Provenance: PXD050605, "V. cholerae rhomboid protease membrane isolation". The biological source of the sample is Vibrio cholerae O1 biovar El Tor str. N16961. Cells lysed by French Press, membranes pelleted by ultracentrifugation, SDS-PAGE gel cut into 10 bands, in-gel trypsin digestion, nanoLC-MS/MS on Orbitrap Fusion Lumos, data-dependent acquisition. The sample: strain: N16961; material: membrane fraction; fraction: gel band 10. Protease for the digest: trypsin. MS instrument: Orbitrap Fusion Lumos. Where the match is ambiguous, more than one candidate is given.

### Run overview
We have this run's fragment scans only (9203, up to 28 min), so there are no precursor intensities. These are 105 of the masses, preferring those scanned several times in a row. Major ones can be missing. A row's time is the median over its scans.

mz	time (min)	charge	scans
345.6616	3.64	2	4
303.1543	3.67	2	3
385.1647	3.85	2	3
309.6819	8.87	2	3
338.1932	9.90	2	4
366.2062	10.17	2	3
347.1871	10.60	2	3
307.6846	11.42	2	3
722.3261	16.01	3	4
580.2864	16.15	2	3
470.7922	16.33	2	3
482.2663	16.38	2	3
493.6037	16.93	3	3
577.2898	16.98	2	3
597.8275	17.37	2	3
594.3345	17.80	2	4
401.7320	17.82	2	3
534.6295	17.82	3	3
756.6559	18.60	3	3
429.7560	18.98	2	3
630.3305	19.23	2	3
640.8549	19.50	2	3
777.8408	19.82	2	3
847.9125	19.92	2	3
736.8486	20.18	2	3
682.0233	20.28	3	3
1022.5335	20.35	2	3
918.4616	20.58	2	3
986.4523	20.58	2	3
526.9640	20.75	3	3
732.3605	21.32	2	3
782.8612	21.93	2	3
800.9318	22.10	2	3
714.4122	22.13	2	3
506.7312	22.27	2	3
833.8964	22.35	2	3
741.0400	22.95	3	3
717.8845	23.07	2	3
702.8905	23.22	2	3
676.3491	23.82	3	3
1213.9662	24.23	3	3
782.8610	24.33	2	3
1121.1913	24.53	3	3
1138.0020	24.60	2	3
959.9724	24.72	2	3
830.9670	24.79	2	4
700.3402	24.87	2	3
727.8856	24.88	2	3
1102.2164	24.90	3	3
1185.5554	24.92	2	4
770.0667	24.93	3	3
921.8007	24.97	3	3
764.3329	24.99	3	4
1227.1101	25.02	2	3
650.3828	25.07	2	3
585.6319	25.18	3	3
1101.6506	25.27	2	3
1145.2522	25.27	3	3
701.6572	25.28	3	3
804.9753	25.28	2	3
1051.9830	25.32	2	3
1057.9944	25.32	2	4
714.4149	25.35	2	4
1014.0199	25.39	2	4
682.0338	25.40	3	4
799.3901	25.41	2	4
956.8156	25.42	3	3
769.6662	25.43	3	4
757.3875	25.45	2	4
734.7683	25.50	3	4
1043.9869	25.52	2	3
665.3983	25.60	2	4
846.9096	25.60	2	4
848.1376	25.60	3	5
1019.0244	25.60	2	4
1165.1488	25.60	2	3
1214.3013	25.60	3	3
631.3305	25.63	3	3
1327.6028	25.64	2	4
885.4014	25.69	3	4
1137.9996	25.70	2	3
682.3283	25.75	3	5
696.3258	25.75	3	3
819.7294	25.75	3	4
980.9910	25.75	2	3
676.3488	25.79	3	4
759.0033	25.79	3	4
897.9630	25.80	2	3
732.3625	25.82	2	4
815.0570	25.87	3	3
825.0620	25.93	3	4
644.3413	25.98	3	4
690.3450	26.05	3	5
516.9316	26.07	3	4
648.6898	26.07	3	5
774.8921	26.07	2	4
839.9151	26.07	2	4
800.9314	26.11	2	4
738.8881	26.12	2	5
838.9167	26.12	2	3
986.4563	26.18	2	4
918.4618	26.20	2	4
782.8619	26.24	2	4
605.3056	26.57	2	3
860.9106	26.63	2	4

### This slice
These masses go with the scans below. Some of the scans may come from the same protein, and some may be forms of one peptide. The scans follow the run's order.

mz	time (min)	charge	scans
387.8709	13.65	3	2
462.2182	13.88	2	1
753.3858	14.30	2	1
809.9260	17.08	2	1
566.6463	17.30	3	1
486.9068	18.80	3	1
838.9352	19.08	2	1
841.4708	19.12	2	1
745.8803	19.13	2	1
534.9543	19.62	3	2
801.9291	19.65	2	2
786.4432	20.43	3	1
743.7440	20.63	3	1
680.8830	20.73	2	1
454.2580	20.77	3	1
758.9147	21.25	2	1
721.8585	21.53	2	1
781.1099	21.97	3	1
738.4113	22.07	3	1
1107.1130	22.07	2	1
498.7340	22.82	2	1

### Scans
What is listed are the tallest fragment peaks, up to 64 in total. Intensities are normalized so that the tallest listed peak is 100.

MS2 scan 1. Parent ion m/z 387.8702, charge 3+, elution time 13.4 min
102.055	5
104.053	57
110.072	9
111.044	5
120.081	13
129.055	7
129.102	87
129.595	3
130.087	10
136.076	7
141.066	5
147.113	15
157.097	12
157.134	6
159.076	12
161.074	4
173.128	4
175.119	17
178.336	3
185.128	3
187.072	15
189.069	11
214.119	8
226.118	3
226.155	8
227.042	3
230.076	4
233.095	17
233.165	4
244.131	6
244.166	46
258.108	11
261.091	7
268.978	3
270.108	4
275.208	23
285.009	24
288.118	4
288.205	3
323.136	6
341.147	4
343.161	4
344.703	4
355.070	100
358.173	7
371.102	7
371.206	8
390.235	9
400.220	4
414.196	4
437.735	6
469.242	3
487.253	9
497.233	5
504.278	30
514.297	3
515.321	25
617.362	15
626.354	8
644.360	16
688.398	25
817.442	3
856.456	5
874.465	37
Explained peaks: 147.113 = y1+ +K | 275.208 = y2+ +K | 390.235 = y3+ +D | 504.278 = y4+ +N | 617.362 = y5+ +I | 688.398 = y6+ +A | 344.703 = y6++ | 817.442 = y7+ +E | 874.465 = y8+ +G | 437.735 = y8++ | 189.069 = b2+ +MG | 129.102 = y1-H2O+ | 130.087 = y1-NH3+ | 129.595 = y2-NH3++ | 487.253 = y4-NH3+ | 244.131 = y4-NH3++ | 400.220 = y7-H2O++ | 856.456 = y8-H2O+ | 161.074 = a2+ | 214.119 = int. GVG | 258.108 = int. GEA | 343.161 = int. IND | 358.173 = int. NDK | 414.196 = int. AIND | 102.055 = E immonium | 104.053 = M immonium
Suggested sequence: MGVGEAINDKK
Reliability: confident, 99%

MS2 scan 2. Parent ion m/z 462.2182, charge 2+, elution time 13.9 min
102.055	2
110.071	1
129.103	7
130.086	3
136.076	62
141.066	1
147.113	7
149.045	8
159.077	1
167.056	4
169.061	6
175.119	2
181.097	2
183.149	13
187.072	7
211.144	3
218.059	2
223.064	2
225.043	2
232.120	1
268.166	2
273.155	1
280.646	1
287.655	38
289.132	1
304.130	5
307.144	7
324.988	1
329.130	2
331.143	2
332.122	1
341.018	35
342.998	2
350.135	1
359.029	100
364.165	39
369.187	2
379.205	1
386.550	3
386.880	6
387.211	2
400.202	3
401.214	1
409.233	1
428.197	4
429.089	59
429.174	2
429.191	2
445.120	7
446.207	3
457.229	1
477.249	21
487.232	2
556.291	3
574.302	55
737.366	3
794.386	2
Explained peaks: 147.113 = y1+ +K | 307.144 = y2+ +C[Carbamidomethyl] | 364.165 = y3+ +G | 477.249 = y4+ +I | 574.302 = y5+ +P | 287.655 = y5++ | 737.366 = y6+ +Y | 369.187 = y6++ | 794.386 = y7+ +G | 187.072 = b2+ +EG | 350.135 = b3+ +Y | 129.103 = y1-H2O+ | 130.086 = y1-NH3+ | 289.132 = y2-H2O+ | 169.061 = b2-H2O+ | 332.122 = b3-H2O+ | 429.174 = b4-H2O+ | 102.055 = a1+ | 159.077 = a2+ | 183.149 = int. PI-CO | 211.144 = int. PI | 218.059 = int. GC[Carbamidomethyl] | 268.166 = int. PIG | 331.143 = int. IGC[Carbamidomethyl] | 428.197 = int. PIGC[Carbamidomethyl] | 136.076 = Y immonium
Suggested sequence: EGYPIGC[Carbamidomethyl]K
Reliability: confident, 99%

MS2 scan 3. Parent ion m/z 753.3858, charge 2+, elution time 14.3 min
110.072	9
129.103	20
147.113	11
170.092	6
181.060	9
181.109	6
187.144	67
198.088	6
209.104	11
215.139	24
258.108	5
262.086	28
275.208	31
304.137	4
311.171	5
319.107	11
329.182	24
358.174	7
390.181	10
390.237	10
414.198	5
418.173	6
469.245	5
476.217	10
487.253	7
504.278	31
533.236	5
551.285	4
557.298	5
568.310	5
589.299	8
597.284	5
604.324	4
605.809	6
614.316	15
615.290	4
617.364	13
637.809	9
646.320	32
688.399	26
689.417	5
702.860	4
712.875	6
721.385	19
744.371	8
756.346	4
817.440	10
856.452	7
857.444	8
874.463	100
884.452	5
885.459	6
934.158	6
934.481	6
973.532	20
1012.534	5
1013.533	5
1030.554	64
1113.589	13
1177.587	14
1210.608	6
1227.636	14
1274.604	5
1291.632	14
Compared with scan 1, this peptide measures about 344.17 Da heavier. Recurring here: scan 1's y1+, y2+, y3+, y4+, y5+, y6+, y7+ and y8+. Shifted by that mass: that scan's b2+ to 533.236 (b5+ here).
Explained peaks: 147.113 = y1+ +K | 275.208 = y2+ +K | 390.237 = y3+ +D | 504.278 = y4+ +N | 617.364 = y5+ +I | 688.399 = y6+ +A | 817.440 = y7+ +E | 874.463 = y8+ +G | 973.532 = y9+ +V | 1030.554 = y10+ +G | 1177.587 = y11+ +M[Oxidation] | 589.299 = y11++ | 1291.632 = y12+ +N | 646.320 = y12++ | 702.860 = y13++ +L | 215.139 = b2+ +TL | 329.182 = b3+ +N | 476.217 = b4+ +M[Oxidation] | 533.236 = b5+ +G | 129.103 = y1-H2O+ | 487.253 = y4-NH3+ | 856.452 = y8-H2O+ | 857.444 = y8-NH3+ | 1012.534 = y10-H2O+ | 1013.533 = y10-NH3+ | 1113.589 = y11-CH4SO+ | 557.298 = y11-CH4SO++ | 1227.636 = y12-CH4SO+ | 1274.604 = y12-NH3+ | 637.809 = y12-NH3++ | 311.171 = b3-H2O+ | 469.245 = b5-CH4SO+ | 568.310 = b6-CH4SO+ | 187.144 = a2+ | 721.385 = precursor-CH4SO++ | 258.108 = int. GEA | 262.086 = int. NM[Oxidation] | 319.107 = int. NM[Oxidation]G | 358.174 = int. NDK | 414.198 = int. AIND | 418.173 = int. NM[Oxidation]GV
Suggested sequence: TLNM[Oxidation]GVGEAINDKK
Reliability: confident, 99%

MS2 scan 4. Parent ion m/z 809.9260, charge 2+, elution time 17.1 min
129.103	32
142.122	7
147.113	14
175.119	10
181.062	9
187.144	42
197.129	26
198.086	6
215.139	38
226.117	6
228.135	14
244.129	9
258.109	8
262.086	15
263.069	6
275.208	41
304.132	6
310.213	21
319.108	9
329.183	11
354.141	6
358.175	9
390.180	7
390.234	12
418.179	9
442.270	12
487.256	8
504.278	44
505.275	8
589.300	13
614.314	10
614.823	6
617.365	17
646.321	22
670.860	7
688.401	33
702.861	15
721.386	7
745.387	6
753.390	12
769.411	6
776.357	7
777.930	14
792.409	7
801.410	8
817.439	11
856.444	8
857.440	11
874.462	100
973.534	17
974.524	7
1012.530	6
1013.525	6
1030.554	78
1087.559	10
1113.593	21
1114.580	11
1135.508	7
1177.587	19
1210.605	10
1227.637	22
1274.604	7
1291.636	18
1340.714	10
Relative to scan 3, the neutral mass is about 113.08 Da heavier. The peaks in common include scan 3's y6+, y7+, y8+, y9+, y10+, y11+, y12+ and y13++. Moved by the same mass: that scan's b3+ to 442.270 (b4+ here), b4+ to 589.300 (b5+ here), b5+ to 646.321 (b6+ here).
Explained peaks: 147.113 = y1+ +K | 275.208 = y2+ +K | 390.234 = y3+ +D | 504.278 = y4+ +N | 617.365 = y5+ +I | 688.401 = y6+ +A | 817.439 = y7+ +E | 874.462 = y8+ +G | 973.534 = y9+ +V | 1030.554 = y10+ +G | 1177.587 = y11+ +M[Oxidation] | 1291.636 = y12+ +N | 702.861 = y13++ +L | 753.390 = y14++ +T | 215.139 = b2+ +IT | 442.270 = b4+ +LN | 589.300 = b5+ +M[Oxidation] | 646.321 = b6+ +G | 745.387 = b7+ +V | 129.103 = y1-H2O+ | 487.256 = y4-NH3+ | 856.444 = y8-H2O+ | 857.440 = y8-NH3+ | 1012.530 = y10-H2O+ | 1013.525 = y10-NH3+ | 1113.593 = y11-CH4SO+ | 1227.637 = y12-CH4SO+ | 1274.604 = y12-NH3+ | 1340.714 = y13-CH4SO+ | 670.860 = y13-CH4SO++ | 721.386 = y14-CH4SO++ | 197.129 = b2-H2O+ | 310.213 = b3-H2O+ | 187.144 = a2+ | 777.930 = precursor-CH4SO++ | 801.410 = precursor-NH3++ | 228.135 = int. LN | 244.129 = int. DK | 258.109 = int. GEA | 262.086 = int. NM[Oxidation] | 304.132 = int. M[Oxidation]GV | 319.108 = int. NM[Oxidation]G | 329.183 = int. TLN | 358.175 = int. NDK | 418.179 = int. NM[Oxidation]GV
Suggested sequence: ITLNM[Oxidation]GVGEAINDKK
Reliability: confident, 99%

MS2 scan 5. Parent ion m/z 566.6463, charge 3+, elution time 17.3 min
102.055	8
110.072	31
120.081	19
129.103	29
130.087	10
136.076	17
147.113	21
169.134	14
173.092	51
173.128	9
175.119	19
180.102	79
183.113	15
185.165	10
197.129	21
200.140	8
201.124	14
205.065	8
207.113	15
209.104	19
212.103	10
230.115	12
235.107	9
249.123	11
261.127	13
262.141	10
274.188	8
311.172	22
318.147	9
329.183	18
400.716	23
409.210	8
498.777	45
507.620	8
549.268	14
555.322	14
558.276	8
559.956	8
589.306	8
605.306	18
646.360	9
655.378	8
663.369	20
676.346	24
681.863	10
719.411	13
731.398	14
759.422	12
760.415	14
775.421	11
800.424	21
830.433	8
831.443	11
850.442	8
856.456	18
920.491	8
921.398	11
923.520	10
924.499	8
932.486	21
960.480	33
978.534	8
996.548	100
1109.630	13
Explained peaks: 147.113 = y1+ +K | 663.369 = y7+ | 800.424 = y8+ +H | 400.716 = y8++ | 996.548 = y10+ +PV | 498.777 = y10++ | 1109.630 = y11+ +I | 555.322 = y11++ | 655.378 = y13++ +TV | 719.411 = y15++ +GA | 261.127 = b2+ +LM[Oxidation] | 318.147 = b3+ +G | 589.306 = b6+ +ATV | 129.103 = y1-H2O+ | 130.087 = y1-NH3+ | 978.534 = y10-H2O+ | 197.129 = b2-CH4SO+ | 212.103 = int. GAT-H2O | 230.115 = int. GAT | 329.183 = int. GATV | 110.072 = H immonium
Suggested sequence: LM[Oxidation]GATVIPVHSGSATLK
Reliability: confident, 99%

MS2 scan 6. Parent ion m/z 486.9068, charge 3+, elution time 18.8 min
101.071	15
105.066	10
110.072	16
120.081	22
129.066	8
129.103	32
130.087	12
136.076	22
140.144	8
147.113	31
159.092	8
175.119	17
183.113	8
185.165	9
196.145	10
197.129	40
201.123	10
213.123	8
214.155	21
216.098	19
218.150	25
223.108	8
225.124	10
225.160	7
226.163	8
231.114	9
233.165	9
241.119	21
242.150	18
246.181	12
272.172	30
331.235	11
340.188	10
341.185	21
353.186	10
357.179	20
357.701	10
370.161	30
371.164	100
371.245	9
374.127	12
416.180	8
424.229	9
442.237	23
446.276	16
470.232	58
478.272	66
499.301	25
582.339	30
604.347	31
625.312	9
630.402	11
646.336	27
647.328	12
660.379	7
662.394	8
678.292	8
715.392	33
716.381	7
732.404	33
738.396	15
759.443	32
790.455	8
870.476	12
Explained peaks: 175.119 = y1+ +R | 272.172 = y2+ +P | 371.245 = y3+ +V | 499.301 = y4+ +Q | 646.336 = y5+ +M[Oxidation] | 582.339 = y5-CH4SO+ | 101.071 = a1+ | 120.081 = F immonium | 136.076 = Y immonium
Suggested sequence: QFSYTSVM[Oxidation]QVPR
Reliability: fairly confident, 90%
Probably mixed in: SQEAIWIK, charge 2, m/z 487.77; its peaks: 147.113 = y1+ | 216.098 = b2+ | 416.180 = b4+ | 446.276 = y3+ | 630.402 = y5+ | 759.443 = y6+

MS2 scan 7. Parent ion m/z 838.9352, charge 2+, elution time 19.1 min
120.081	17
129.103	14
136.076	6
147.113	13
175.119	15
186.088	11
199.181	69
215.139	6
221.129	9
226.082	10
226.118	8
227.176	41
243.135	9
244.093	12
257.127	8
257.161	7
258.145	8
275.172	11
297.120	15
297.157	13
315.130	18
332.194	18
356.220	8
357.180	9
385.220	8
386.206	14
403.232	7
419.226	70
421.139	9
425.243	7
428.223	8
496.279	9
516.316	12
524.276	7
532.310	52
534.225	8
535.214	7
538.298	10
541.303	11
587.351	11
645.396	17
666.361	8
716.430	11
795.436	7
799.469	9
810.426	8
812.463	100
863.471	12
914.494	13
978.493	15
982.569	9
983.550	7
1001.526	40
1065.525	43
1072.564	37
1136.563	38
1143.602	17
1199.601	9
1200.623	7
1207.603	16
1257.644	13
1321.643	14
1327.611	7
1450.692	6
Explained peaks: 147.113 = y1+ +K | 275.172 = y2+ +Q | 332.194 = y3+ +G | 419.226 = y4+ +S | 532.310 = y5+ +I | 645.396 = y6+ +I | 716.430 = y7+ +A | 863.471 = y8+ +M[Oxidation] | 978.493 = y9+ +D | 1065.525 = y10+ +S | 1136.563 = y11+ +A | 1207.603 = y12+ +A | 1321.643 = y13+ +N | 1450.692 = y14+ +E | 227.176 = b2+ +LL | 356.220 = b3+ +E | 541.303 = b5+ +NA | 129.103 = y1-H2O+ | 257.161 = y2-H2O+ | 258.145 = y2-NH3+ | 799.469 = y8-CH4SO+ | 914.494 = y9-CH4SO+ | 1001.526 = y10-CH4SO+ | 1072.564 = y11-CH4SO+ | 1143.602 = y12-CH4SO+ | 1257.644 = y13-CH4SO+ | 524.276 = b5-NH3+ | 199.181 = a2+ | 186.088 = int. NA | 215.139 = int. LE-CO | 226.082 = int. EN-H2O | 243.135 = int. LE | 244.093 = int. EN | 257.127 = int. NAA | 297.120 = int. ENA-H2O | 315.130 = int. ENA | 357.180 = int. LEN | 386.206 = int. ISGQ | 421.139 = int. ASDM[Oxidation]
Suggested sequence: LLENAASDM[Oxidation]AIISGQK
Reliability: fairly confident, 90%

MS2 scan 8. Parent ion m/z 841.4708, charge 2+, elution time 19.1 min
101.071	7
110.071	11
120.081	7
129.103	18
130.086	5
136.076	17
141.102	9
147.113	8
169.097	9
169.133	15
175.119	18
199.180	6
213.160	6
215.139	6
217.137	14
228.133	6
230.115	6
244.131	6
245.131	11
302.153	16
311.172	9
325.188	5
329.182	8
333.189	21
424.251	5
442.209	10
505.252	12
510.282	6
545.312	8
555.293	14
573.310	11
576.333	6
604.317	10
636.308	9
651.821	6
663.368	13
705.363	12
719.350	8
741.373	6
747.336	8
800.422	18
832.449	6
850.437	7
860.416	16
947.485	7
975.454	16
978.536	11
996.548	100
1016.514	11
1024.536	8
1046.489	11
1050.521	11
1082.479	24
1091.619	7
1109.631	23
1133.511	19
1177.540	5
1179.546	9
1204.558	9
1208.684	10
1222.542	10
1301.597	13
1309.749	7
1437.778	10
Relative to scan 5, the neutral mass is about 15.99 Da lighter. The peaks in common include scan 5's y1+, y7+, y8+, y10+ and y11+. Shifted by that mass: scan 5's b2+ to 245.131, b3+ to 302.153, b6+ to 573.310.
Explained peaks: 147.113 = y1+ +K | 576.333 = y6+ | 663.368 = y7+ +S | 800.422 = y8+ +H | 996.548 = y10+ +PV | 1109.631 = y11+ +I | 1208.684 = y12+ +V | 1309.749 = y13+ +T | 245.131 = b2+ +LM | 302.153 = b3+ +G | 573.310 = b6+ +ATV | 510.282 = b10++ | 129.103 = y1-H2O+ | 130.086 = y1-NH3+ | 978.536 = y10-H2O+ | 1091.619 = y11-H2O+ | 555.293 = b6-H2O+ | 217.137 = a2+ | 545.312 = a6+ | 213.160 = int. VI | 215.139 = int. TL | 230.115 = int. GAT | 329.182 = int. GATV | 110.071 = H immonium
Suggested sequence: LMGATVIPVHSGSATLK
Reliability: confident, 99%

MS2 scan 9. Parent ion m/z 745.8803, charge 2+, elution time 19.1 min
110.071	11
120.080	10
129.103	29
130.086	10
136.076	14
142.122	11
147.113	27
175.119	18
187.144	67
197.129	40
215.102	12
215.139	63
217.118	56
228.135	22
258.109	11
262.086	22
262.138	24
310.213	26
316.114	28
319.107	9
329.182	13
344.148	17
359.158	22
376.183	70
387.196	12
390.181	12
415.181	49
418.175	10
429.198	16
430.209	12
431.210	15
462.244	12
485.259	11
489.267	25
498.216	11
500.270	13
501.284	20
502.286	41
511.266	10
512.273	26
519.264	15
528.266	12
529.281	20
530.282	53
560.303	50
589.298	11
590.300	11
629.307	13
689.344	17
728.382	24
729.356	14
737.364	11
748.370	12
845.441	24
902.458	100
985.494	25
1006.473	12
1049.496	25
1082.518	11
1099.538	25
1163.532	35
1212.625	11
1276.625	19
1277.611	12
Against scan 4, this peptide measures about 128.09 Da lighter. Recurring here: scan 4's b2+, b5+ and y1+. Moved by the same mass: scan 4's y3+ to 262.138 (y2+ here), y4+ to 376.183 (y3+ here), y5+ to 489.267 (y4+ here), y6+ to 560.303 (y5+ here), y7+ to 689.344 (y6+ here).
Explained peaks: 147.113 = y1+ +K | 262.138 = y2+ +D | 376.183 = y3+ +N | 489.267 = y4+ +I | 560.303 = y5+ +A | 689.344 = y6+ +E | 845.441 = y8+ +VG | 902.458 = y9+ +G | 1049.496 = y10+ +M[Oxidation] | 1163.532 = y11+ +N | 1276.625 = y12+ +L | 215.139 = b2+ +IT | 589.298 = b5+ +LNM[Oxidation] | 129.103 = y1-H2O+ | 130.086 = y1-NH3+ | 359.158 = y3-NH3+ | 985.494 = y10-CH4SO+ | 1099.538 = y11-CH4SO+ | 1212.625 = y12-CH4SO+ | 197.129 = b2-H2O+ | 310.213 = b3-H2O+ | 187.144 = a2+ | 737.364 = precursor-NH3++ | 228.135 = int. LN | 258.109 = int. GEA | 262.086 = int. NM[Oxidation] | 319.107 = int. NM[Oxidation]G | 329.182 = int. TLN | 418.175 = int. NM[Oxidation]GV
Suggested sequence: ITLNM[Oxidation]GVGEAINDK
Reliability: confident, 99%

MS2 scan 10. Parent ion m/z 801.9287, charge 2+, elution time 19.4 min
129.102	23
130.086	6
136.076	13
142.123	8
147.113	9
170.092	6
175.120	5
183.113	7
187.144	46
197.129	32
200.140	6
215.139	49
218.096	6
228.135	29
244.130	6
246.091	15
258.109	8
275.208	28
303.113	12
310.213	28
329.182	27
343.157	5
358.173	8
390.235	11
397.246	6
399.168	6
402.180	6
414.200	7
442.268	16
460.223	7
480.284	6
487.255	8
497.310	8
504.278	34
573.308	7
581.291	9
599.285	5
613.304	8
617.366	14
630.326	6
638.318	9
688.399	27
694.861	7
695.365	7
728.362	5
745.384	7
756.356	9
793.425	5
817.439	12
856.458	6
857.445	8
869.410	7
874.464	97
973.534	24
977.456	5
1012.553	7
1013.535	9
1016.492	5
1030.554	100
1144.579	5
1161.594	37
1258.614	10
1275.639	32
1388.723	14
Relative to scan 4, this peptide measures about 15.99 Da lighter. Recurring here: scan 4's y3+, y4+, y5+, y6+, y7+, y8+, y9+ and y10+. Moved by the same mass, divided by the ion's charge: scan 4's b5+ to 573.308, b6+ to 630.326, y11+ to 1161.594, y12+ to 1275.639, y13++ to 694.861.
Explained peaks: 147.113 = y1+ +K | 275.208 = y2+ +K | 390.235 = y3+ +D | 504.278 = y4+ +N | 617.366 = y5+ +I | 688.399 = y6+ +A | 817.439 = y7+ +E | 874.464 = y8+ +G | 973.534 = y9+ +V | 1030.554 = y10+ +G | 1161.594 = y11+ +M | 1275.639 = y12+ +N | 638.318 = y12++ | 1388.723 = y13+ +L | 694.861 = y13++ | 745.384 = y14++ +T | 215.139 = b2+ +IT | 442.268 = b4+ +LN | 573.308 = b5+ +M | 630.326 = b6+ +G | 129.102 = y1-H2O+ | 130.086 = y1-NH3+ | 487.255 = y4-NH3+ | 856.458 = y8-H2O+ | 857.445 = y8-NH3+ | 1012.553 = y10-H2O+ | 1013.535 = y10-NH3+ | 1144.579 = y11-NH3+ | 1258.614 = y12-NH3+ | 197.129 = b2-H2O+ | 310.213 = b3-H2O+ | 613.304 = b6-NH3+ | 187.144 = a2+ | 793.425 = precursor-NH3++ | 200.140 = int. LN-CO | 218.096 = int. NM-CO | 228.135 = int. LN | 244.130 = int. DK | 246.091 = int. NM | 258.109 = int. GEA | 303.113 = int. NMG | 329.182 = int. TLN | 358.173 = int. NDK | 402.180 = int. NMGV | 414.200 = int. AIND | 460.223 = int. TLNM | 695.365 = y13++ M+1
Suggested sequence: ITLNMGVGEAINDKK
Reliability: confident, 99%

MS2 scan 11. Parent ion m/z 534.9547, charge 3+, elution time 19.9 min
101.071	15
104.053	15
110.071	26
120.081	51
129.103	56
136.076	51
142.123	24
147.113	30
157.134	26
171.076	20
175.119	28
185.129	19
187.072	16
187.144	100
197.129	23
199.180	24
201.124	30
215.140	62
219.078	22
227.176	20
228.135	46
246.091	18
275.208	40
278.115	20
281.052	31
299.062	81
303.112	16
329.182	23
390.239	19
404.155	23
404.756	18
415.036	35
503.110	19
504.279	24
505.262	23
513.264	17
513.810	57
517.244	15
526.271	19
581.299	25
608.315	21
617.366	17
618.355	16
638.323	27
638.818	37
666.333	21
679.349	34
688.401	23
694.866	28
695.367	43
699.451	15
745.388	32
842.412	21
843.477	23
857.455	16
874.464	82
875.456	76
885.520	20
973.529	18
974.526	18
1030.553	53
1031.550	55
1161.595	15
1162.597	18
Same neutral mass as scan 10, at another charge. Recurring here: scan 10's y6+, y8+, y9+, y10+, y11+, y12++, y13++ and y14++.
Explained peaks: 147.113 = y1+ +K | 275.208 = y2+ +K | 390.239 = y3+ +D | 504.279 = y4+ +N | 617.366 = y5+ +I | 688.401 = y6+ +A | 874.464 = y8+ +GE | 973.529 = y9+ +V | 1030.553 = y10+ +G | 1161.595 = y11+ +M | 581.299 = y11++ | 638.323 = y12++ +N | 694.866 = y13++ +L | 745.388 = y14++ +T | 215.140 = b2+ +IT | 129.103 = y1-H2O+ | 197.129 = b2-H2O+ | 187.144 = a2+ | 303.112 = int. NMG | 329.182 = int. TLN | 104.053 = M immonium | 638.818 = y12++ M+1 | 695.367 = y13++ M+1 | 974.526 = y9+ M+1 | 1031.550 = y10+ M+1 | 1162.597 = y11+ M+1
Suggested sequence: ITLNMGVGEAINDKK
Reliability: confident, 99%

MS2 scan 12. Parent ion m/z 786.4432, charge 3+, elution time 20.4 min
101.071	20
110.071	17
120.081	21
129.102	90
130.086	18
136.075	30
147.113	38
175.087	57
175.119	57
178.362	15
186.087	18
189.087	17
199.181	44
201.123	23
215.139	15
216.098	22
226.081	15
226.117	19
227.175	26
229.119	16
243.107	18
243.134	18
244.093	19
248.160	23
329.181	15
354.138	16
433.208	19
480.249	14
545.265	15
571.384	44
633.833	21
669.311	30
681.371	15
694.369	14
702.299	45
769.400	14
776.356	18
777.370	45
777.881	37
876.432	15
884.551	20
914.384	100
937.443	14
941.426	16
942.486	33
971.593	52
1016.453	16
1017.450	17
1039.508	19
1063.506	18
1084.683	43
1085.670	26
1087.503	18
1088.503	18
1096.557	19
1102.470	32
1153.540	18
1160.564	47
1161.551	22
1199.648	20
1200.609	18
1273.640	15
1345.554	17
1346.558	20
Explained peaks: 147.113 = y1+ +K | 248.160 = y2+ +T | 571.384 = y5+ +PLI | 884.551 = y8+ +GQK | 971.593 = y9+ +S | 1084.683 = y10+ +I | 942.486 = b9+ | 545.265 = b10++ +M[Oxidation] | 1160.564 = b11+ +A | 1273.640 = b12+ +I | 129.102 = y1-H2O+ | 130.086 = y1-NH3+ | 1096.557 = b11-CH4SO+ | 101.071 = Q immonium
Suggested sequence: KLLENAASDM[Oxidation]AIISGQKPLITK
Reliability: fairly confident, 90%

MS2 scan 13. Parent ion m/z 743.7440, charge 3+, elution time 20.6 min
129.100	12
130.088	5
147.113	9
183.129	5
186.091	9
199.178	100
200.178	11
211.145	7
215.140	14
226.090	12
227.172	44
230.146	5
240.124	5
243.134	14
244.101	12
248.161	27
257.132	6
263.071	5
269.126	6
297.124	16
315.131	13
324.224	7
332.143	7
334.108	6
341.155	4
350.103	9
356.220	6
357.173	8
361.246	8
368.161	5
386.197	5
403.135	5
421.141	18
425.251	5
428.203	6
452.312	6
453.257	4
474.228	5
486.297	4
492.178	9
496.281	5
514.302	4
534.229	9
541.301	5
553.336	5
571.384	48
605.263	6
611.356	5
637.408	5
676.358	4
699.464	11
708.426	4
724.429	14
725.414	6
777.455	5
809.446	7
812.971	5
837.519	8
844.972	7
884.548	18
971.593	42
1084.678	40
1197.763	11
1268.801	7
Relative to scan 12, this peptide measures about 128.10 Da lighter. Recurring here: scan 12's y1+, y2+, y5+, y9+ and y10+.
Explained peaks: 147.113 = y1+ +K | 248.161 = y2+ +T | 361.246 = y3+ +I | 571.384 = y5+ +PL | 971.593 = y9+ | 486.297 = y9++ | 1084.678 = y10+ +I | 1197.763 = y11+ +I | 1268.801 = y12+ +A | 708.426 = y13++ +M[Oxidation] | 809.446 = y15++ +SD | 844.972 = y16++ +A | 356.220 = b3+ +LLE | 541.301 = b5+ +NA | 130.088 = y1-NH3+ | 777.455 = y15-CH4SO++ | 812.971 = y16-CH4SO++ | 211.145 = int. PL | 215.140 = int. IT | 243.134 = int. LE | 263.071 = int. DM[Oxidation] | 315.131 = int. ENA | 334.108 = int. DM[Oxidation]A | 350.103 = int. SDM[Oxidation] | 421.141 = int. ASDM[Oxidation]
Suggested sequence: LLENAASDM[Oxidation]AIISGQKPLITK
Reliability: confident, 99%

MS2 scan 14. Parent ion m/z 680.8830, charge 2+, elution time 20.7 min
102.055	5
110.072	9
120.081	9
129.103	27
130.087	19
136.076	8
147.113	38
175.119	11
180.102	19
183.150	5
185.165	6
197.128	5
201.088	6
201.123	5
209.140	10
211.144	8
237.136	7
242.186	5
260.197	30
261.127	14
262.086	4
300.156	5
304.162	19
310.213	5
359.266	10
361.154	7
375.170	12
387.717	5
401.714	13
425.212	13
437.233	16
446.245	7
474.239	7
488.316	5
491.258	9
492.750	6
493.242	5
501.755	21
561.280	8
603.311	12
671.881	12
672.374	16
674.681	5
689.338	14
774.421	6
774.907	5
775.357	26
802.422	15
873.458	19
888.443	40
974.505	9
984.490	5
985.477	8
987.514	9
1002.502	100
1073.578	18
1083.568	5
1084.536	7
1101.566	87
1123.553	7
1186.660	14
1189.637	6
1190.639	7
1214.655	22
Explained peaks: 147.113 = y1+ +K | 260.197 = y2+ +I | 359.266 = y3+ +V | 561.280 = b4+ | 689.338 = b5+ +Q | 802.422 = b6+ +L | 401.714 = b6++ | 873.458 = b7+ +A | 437.233 = b7++ | 1002.502 = b8+ +E | 501.755 = b8++ | 1101.566 = b9+ +V | 1214.655 = b10+ +I | 129.103 = y1-H2O+ | 130.087 = y1-NH3+ | 242.186 = y2-H2O+ | 984.490 = b8-H2O+ | 985.477 = b8-NH3+ | 492.750 = b8-H2O++ | 493.242 = b8-NH3++ | 1083.568 = b9-H2O+ | 1084.536 = b9-NH3+ | 974.505 = a8+ | 1073.578 = a9+ | 1186.660 = a10+ | 671.881 = precursor-H2O++ | 672.374 = precursor-NH3++ | 201.088 = int. AE | 300.156 = int. AEV | 102.055 = E immonium | 120.081 = F immonium
Suggested sequence: QRFEQLAEVIK
Reliability: confident, 99%
Probably mixed in: IM[Oxidation]NVLGDAIDER, charge 2, m/z 681.34; its peaks: 175.119 = y1+ | 261.127 = b2+ | 304.162 = y2+ | 375.170 = b3+ | 474.239 = b4+ | 603.311 = y5+ | 775.357 = y7+ | 888.443 = y8+ | 987.514 = y9+

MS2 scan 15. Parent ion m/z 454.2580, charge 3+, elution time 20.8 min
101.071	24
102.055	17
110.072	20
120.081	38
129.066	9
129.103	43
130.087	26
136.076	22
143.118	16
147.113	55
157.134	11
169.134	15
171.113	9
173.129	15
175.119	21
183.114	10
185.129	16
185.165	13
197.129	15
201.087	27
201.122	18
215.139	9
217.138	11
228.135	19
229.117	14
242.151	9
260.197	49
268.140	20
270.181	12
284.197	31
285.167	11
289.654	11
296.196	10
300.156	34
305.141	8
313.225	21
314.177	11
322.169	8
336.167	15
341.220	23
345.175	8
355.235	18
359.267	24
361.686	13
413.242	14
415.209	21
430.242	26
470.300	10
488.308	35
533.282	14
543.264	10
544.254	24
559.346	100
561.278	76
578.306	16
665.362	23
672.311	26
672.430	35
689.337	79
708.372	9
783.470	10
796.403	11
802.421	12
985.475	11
The same neutral mass as scan 14, at another charge and at about the same time. The peaks in common include that scan's b4+, b5+, b6+, y1+, y2+ and y3+.
Explained peaks: 147.113 = y1+ +K | 260.197 = y2+ +I | 359.267 = y3+ +V | 488.308 = y4+ +E | 559.346 = y5+ +A | 672.430 = y6+ +L | 285.167 = b2+ +QR | 561.278 = b4+ +FE | 689.337 = b5+ +Q | 345.175 = b5++ | 802.421 = b6+ +L | 129.103 = y1-H2O+ | 130.087 = y1-NH3+ | 470.300 = y4-H2O+ | 268.140 = b2-NH3+ | 415.209 = b3-NH3+ | 543.264 = b4-H2O+ | 544.254 = b4-NH3+ | 672.311 = b5-NH3+ | 336.167 = b5-H2O++ | 985.475 = b8-NH3+ | 101.071 = a1+ | 533.282 = a4+ | 157.134 = int. LA-CO | 185.129 = int. LA | 201.087 = int. AE | 201.122 = int. EV-CO | 229.117 = int. EV | 242.151 = int. QL | 300.156 = int. AEV | 413.242 = int. LAEV | 102.055 = E immonium | 120.081 = F immonium
Suggested sequence: QRFEQLAEVIK
Reliability: confident, 99%

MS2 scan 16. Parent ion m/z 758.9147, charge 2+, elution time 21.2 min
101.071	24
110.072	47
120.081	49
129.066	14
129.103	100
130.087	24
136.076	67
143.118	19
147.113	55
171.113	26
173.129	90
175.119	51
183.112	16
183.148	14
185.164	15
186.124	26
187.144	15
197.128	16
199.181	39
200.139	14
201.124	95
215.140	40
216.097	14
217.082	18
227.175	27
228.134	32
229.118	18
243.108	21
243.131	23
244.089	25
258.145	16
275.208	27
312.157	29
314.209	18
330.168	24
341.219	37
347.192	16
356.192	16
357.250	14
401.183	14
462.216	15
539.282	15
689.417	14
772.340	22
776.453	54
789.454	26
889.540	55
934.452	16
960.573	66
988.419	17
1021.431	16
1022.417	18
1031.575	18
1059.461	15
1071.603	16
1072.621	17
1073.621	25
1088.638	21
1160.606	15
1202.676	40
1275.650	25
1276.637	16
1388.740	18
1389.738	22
Explained peaks: 175.119 = y1+ +R | 789.454 = y7+ | 1031.575 = y9+ +EI | 1275.650 = y11+ +ED | 1388.740 = y12+ +L | 1389.738 = y12+ M+1
Suggested sequence: KLEDEIGTTLLER
Reliability: fairly confident, 90%

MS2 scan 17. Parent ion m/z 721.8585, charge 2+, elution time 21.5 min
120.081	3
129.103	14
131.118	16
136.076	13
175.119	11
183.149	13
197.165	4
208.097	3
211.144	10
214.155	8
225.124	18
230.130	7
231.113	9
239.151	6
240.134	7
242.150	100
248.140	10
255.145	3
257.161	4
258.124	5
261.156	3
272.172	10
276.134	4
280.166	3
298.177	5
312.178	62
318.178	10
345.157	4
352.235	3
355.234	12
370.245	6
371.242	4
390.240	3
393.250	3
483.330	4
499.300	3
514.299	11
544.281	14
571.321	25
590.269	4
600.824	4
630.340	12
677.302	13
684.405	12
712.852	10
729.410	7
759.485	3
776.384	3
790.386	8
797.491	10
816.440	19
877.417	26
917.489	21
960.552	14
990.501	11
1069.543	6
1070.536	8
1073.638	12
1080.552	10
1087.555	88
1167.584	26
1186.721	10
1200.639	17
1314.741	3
Relative to scan 6, the neutral mass is about 16.00 Da lighter. Recurring here: scan 6's y1+, y2+, y3+ and y4+. Moved by the same mass: scan 6's y5+ to 630.340.
Explained peaks: 175.119 = y1+ +R | 272.172 = y2+ +P | 371.242 = y3+ +V | 499.300 = y4+ +Q | 630.340 = y5+ +M | 729.410 = y6+ +V | 816.440 = y7+ +S | 917.489 = y8+ +T | 1080.552 = y9+ +Y | 1167.584 = y10+ +S | 276.134 = b2+ +QF | 255.145 = y2-NH3+ | 258.124 = b2-H2O+ | 345.157 = b3-H2O+ | 248.140 = a2+ | 712.852 = precursor-H2O++ | 120.081 = F immonium | 136.076 = Y immonium
Suggested sequence: QFSYTSVMQVPR
Reliability: confident, 99%
Probably mixed in: KQILYLLGPVGGGK, charge 2, m/z 721.94; its peaks: 257.161 = b2+ | 261.156 = y3+ | 318.178 = y4+ | 370.245 = b3+ | 483.330 = b4+ | 514.299 = y6+ | 571.321 = y7+ | 684.405 = y8+ | 797.491 = y9+ | 960.552 = y10+ | 1073.638 = y11+ | 1186.721 = y12+

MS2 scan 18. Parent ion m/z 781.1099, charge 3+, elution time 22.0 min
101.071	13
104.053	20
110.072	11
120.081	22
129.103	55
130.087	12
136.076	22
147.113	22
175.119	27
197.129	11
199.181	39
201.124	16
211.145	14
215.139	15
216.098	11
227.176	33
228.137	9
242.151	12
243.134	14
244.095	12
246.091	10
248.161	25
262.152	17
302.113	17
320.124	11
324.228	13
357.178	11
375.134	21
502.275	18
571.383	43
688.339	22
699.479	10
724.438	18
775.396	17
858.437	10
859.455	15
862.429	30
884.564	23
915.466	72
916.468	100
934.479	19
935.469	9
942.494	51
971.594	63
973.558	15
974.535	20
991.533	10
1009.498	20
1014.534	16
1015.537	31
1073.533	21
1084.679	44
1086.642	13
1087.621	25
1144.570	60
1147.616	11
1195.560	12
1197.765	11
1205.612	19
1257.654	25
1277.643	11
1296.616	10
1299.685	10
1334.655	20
Compared with scan 12, the neutral mass is about 16.00 Da lighter. Recurring here: scan 12's b9+, y1+, y2+, y5+, y8+, y9+ and y10+. Shifted by that mass: that scan's b11+ to 1144.570, b12+ to 1257.654.
Explained peaks: 147.113 = y1+ +K | 248.161 = y2+ +T | 571.383 = y5+ +PLI | 699.479 = y6+ +K | 884.564 = y8+ +GQ | 971.594 = y9+ +S | 1084.679 = y10+ +I | 1197.765 = y11+ +I | 942.494 = b9+ | 1073.533 = b10+ +M | 1144.570 = b11+ +A | 1257.654 = b12+ +I | 129.103 = y1-H2O+ | 130.087 = y1-NH3+ | 324.228 = int. PLI | 357.178 = int. LEN | 101.071 = Q immonium | 104.053 = M immonium
Suggested sequence: KLLENAASDMAIISGQKPLITK
Reliability: fairly confident, 90%

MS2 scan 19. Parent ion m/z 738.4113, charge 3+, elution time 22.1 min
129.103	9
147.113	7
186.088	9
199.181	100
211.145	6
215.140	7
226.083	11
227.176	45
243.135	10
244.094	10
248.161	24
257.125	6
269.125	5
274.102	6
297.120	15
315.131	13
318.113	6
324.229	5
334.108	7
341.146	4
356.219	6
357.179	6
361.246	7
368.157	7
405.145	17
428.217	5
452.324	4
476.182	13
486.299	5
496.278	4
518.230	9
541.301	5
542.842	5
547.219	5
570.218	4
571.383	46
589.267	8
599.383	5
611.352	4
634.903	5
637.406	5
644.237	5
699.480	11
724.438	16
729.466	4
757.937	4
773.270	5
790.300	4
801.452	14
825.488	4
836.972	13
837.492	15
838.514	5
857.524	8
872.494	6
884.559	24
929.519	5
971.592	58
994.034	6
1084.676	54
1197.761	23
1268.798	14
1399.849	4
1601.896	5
Relative to scan 13, this peptide measures about 16.00 Da lighter. Shared peaks include scan 13's y2+, y3+, y5+, y9+, y9++, y10+, y11+ and y12+. Shifted by that mass, divided by the ion's charge: scan 13's y15++ to 801.452, y16++ to 836.972.
Explained peaks: 147.113 = y1+ +K | 248.161 = y2+ +T | 361.246 = y3+ +I | 571.383 = y5+ +PL | 699.480 = y6+ +K | 884.559 = y8+ +GQ | 971.592 = y9+ +S | 486.299 = y9++ | 1084.676 = y10+ +I | 542.842 = y10++ | 1197.761 = y11+ +I | 599.383 = y11++ | 1268.798 = y12+ +A | 634.903 = y12++ | 1399.849 = y13+ +M | 757.937 = y14++ +D | 1601.896 = y15+ +S | 801.452 = y15++ | 836.972 = y16++ +A | 872.494 = y17++ +A | 929.519 = y18++ +N | 994.034 = y19++ +E | 227.176 = b2+ +LL | 356.219 = b3+ +E | 541.301 = b5+ +NA | 129.103 = y1-H2O+ | 199.181 = a2+ | 186.088 = int. NA | 211.145 = int. PL | 215.140 = int. IT | 226.083 = int. EN-H2O | 243.135 = int. LE | 244.094 = int. EN | 257.125 = int. NAA | 274.102 = int. ASD | 297.120 = int. ENA-H2O | 315.131 = int. ENA | 318.113 = int. DMA | 324.229 = int. PLI | 334.108 = int. SDM | 357.179 = int. LEN | 405.145 = int. ASDM | 428.217 = int. LENA | 452.324 = int. KPLI
Suggested sequence: LLENAASDMAIISGQKPLITK
Reliability: confident, 99%

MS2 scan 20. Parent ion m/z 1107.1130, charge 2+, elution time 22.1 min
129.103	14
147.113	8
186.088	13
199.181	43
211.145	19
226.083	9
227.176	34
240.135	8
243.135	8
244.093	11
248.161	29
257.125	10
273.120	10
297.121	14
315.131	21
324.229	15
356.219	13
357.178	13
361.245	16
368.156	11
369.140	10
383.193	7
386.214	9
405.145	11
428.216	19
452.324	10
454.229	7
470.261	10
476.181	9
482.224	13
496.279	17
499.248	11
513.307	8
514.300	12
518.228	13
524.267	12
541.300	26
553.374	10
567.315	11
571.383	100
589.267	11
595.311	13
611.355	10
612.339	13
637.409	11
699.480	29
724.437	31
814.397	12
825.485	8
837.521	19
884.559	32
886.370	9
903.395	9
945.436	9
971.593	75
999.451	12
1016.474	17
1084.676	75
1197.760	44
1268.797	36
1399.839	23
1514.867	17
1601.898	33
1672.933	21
Same neutral mass as scan 19, at another charge and at about the same time. Recurring here: that scan's y6+, y8+, y9+, y10+, y11+, y12+, y13+ and y15+.
Explained peaks: 147.113 = y1+ +K | 248.161 = y2+ +T | 361.245 = y3+ +I | 571.383 = y5+ +PL | 699.480 = y6+ +K | 884.559 = y8+ +GQ | 971.593 = y9+ +S | 1084.676 = y10+ +I | 1197.760 = y11+ +I | 1268.797 = y12+ +A | 1399.839 = y13+ +M | 1514.867 = y14+ +D | 1601.898 = y15+ +S | 1672.933 = y16+ +A | 227.176 = b2+ +LL | 356.219 = b3+ +E | 470.261 = b4+ +N | 541.300 = b5+ +A | 612.339 = b6+ +A | 814.397 = b8+ +SD | 945.436 = b9+ +M | 1016.474 = b10+ +A | 129.103 = y1-H2O+ | 553.374 = y5-H2O+ | 524.267 = b5-NH3+ | 595.311 = b6-NH3+ | 999.451 = b10-NH3+ | 199.181 = a2+ | 513.307 = a5+ | 186.088 = int. NA | 211.145 = int. PL | 226.083 = int. EN-H2O | 243.135 = int. LE | 244.093 = int. EN | 257.125 = int. NAA | 273.120 = int. SGQ | 297.121 = int. ENA-H2O | 315.131 = int. ENA | 324.229 = int. PLI | 357.178 = int. LEN | 405.145 = int. ASDM | 428.216 = int. LENA | 452.324 = int. KPLI
Suggested sequence: LLENAASDMAIISGQKPLITK
Reliability: confident, 99%

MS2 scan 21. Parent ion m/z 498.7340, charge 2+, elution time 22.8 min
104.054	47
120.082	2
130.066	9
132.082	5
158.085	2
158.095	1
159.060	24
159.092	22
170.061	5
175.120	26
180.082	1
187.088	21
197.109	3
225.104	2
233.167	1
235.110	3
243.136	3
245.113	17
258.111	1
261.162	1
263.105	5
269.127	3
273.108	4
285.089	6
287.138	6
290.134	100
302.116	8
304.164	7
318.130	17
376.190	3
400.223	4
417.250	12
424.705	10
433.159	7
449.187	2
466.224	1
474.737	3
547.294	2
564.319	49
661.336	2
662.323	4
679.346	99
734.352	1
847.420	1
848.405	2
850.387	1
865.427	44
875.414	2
Explained peaks: 175.120 = y1+ +R | 304.164 = y2+ +E | 417.250 = y3+ +L | 564.319 = y4+ +F | 679.346 = y5+ +D | 865.427 = y6+ +W | 318.130 = b2+ +MW | 433.159 = b3+ +D | 158.095 = y1-NH3+ | 287.138 = y2-NH3+ | 400.223 = y3-NH3+ | 547.294 = y4-NH3+ | 661.336 = y5-H2O+ | 662.323 = y5-NH3+ | 847.420 = y6-H2O+ | 848.405 = y6-NH3+ | 424.705 = y6-NH3++ | 290.134 = a2+ | 233.167 = int. FL-CO | 235.110 = int. DF-CO | 243.136 = int. LE | 261.162 = int. FL | 263.105 = int. DF | 302.116 = int. WD | 376.190 = int. DFL | 449.187 = int. WDF | 104.054 = M immonium | 120.082 = F immonium | 159.092 = W immonium
Suggested sequence: MWDFLER
Reliability: confident, 99%

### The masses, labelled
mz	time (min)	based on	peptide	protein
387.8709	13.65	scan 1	MGVGEAINDKK	rplE
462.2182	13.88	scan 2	EGYPIGC[Carbamidomethyl]K	rplE
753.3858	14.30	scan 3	TLNM[Oxidation]GVGEAINDKK	rplE
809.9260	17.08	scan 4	ITLNM[Oxidation]GVGEAINDKK	rplE
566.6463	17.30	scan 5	LM[Oxidation]GATVIPVHSGSATLK	trpB
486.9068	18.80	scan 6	QFSYTSVM[Oxidation]QVPR	rplE
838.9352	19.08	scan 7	LLENAASDM[Oxidation]AIISGQK	rplE
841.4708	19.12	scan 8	LMGATVIPVHSGSATLK	trpB
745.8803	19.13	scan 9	ITLNM[Oxidation]GVGEAINDK	rplE
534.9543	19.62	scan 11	ITLNMGVGEAINDKK	rplE
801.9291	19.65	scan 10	ITLNMGVGEAINDKK	rplE
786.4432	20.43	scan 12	KLLENAASDM[Oxidation]AIISGQKPLITK	rplE
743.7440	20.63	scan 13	LLENAASDM[Oxidation]AIISGQKPLITK	rplE
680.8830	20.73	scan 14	QRFEQLAEVIK	Transcriptional regulator, LysR family (Q9KNU4)
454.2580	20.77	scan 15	QRFEQLAEVIK	Transcriptional regulator, LysR family (Q9KNU4)
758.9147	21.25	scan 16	KLEDEIGTTLLER	Transcriptional regulator, LysR family (Q9KNU4)
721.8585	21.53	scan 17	QFSYTSVMQVPR	rplE
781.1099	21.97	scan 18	KLLENAASDMAIISGQKPLITK	rplE
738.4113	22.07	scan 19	LLENAASDMAIISGQKPLITK	rplE
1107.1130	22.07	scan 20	LLENAASDMAIISGQKPLITK	rplE
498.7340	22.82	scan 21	MWDFLER	rplE

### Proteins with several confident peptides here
- Scans 1, 2, 3, 4, 6, 7, 9, 10, 11, 12, 13, 17, 18, 19, 20 and 21: 10 peptides of Large ribosomal subunit protein uL5 (rplE, Q9KNZ6). These scans cover residues 19-30, 34-69, 81-88 and 96-102 of its 179 residues.
- Scans 14, 15 and 16: 2 peptides of Transcriptional regulator, LysR family (VC_2636, Q9KNU4). These scans cover residues 38-50 and 280-290 of its 297 residues.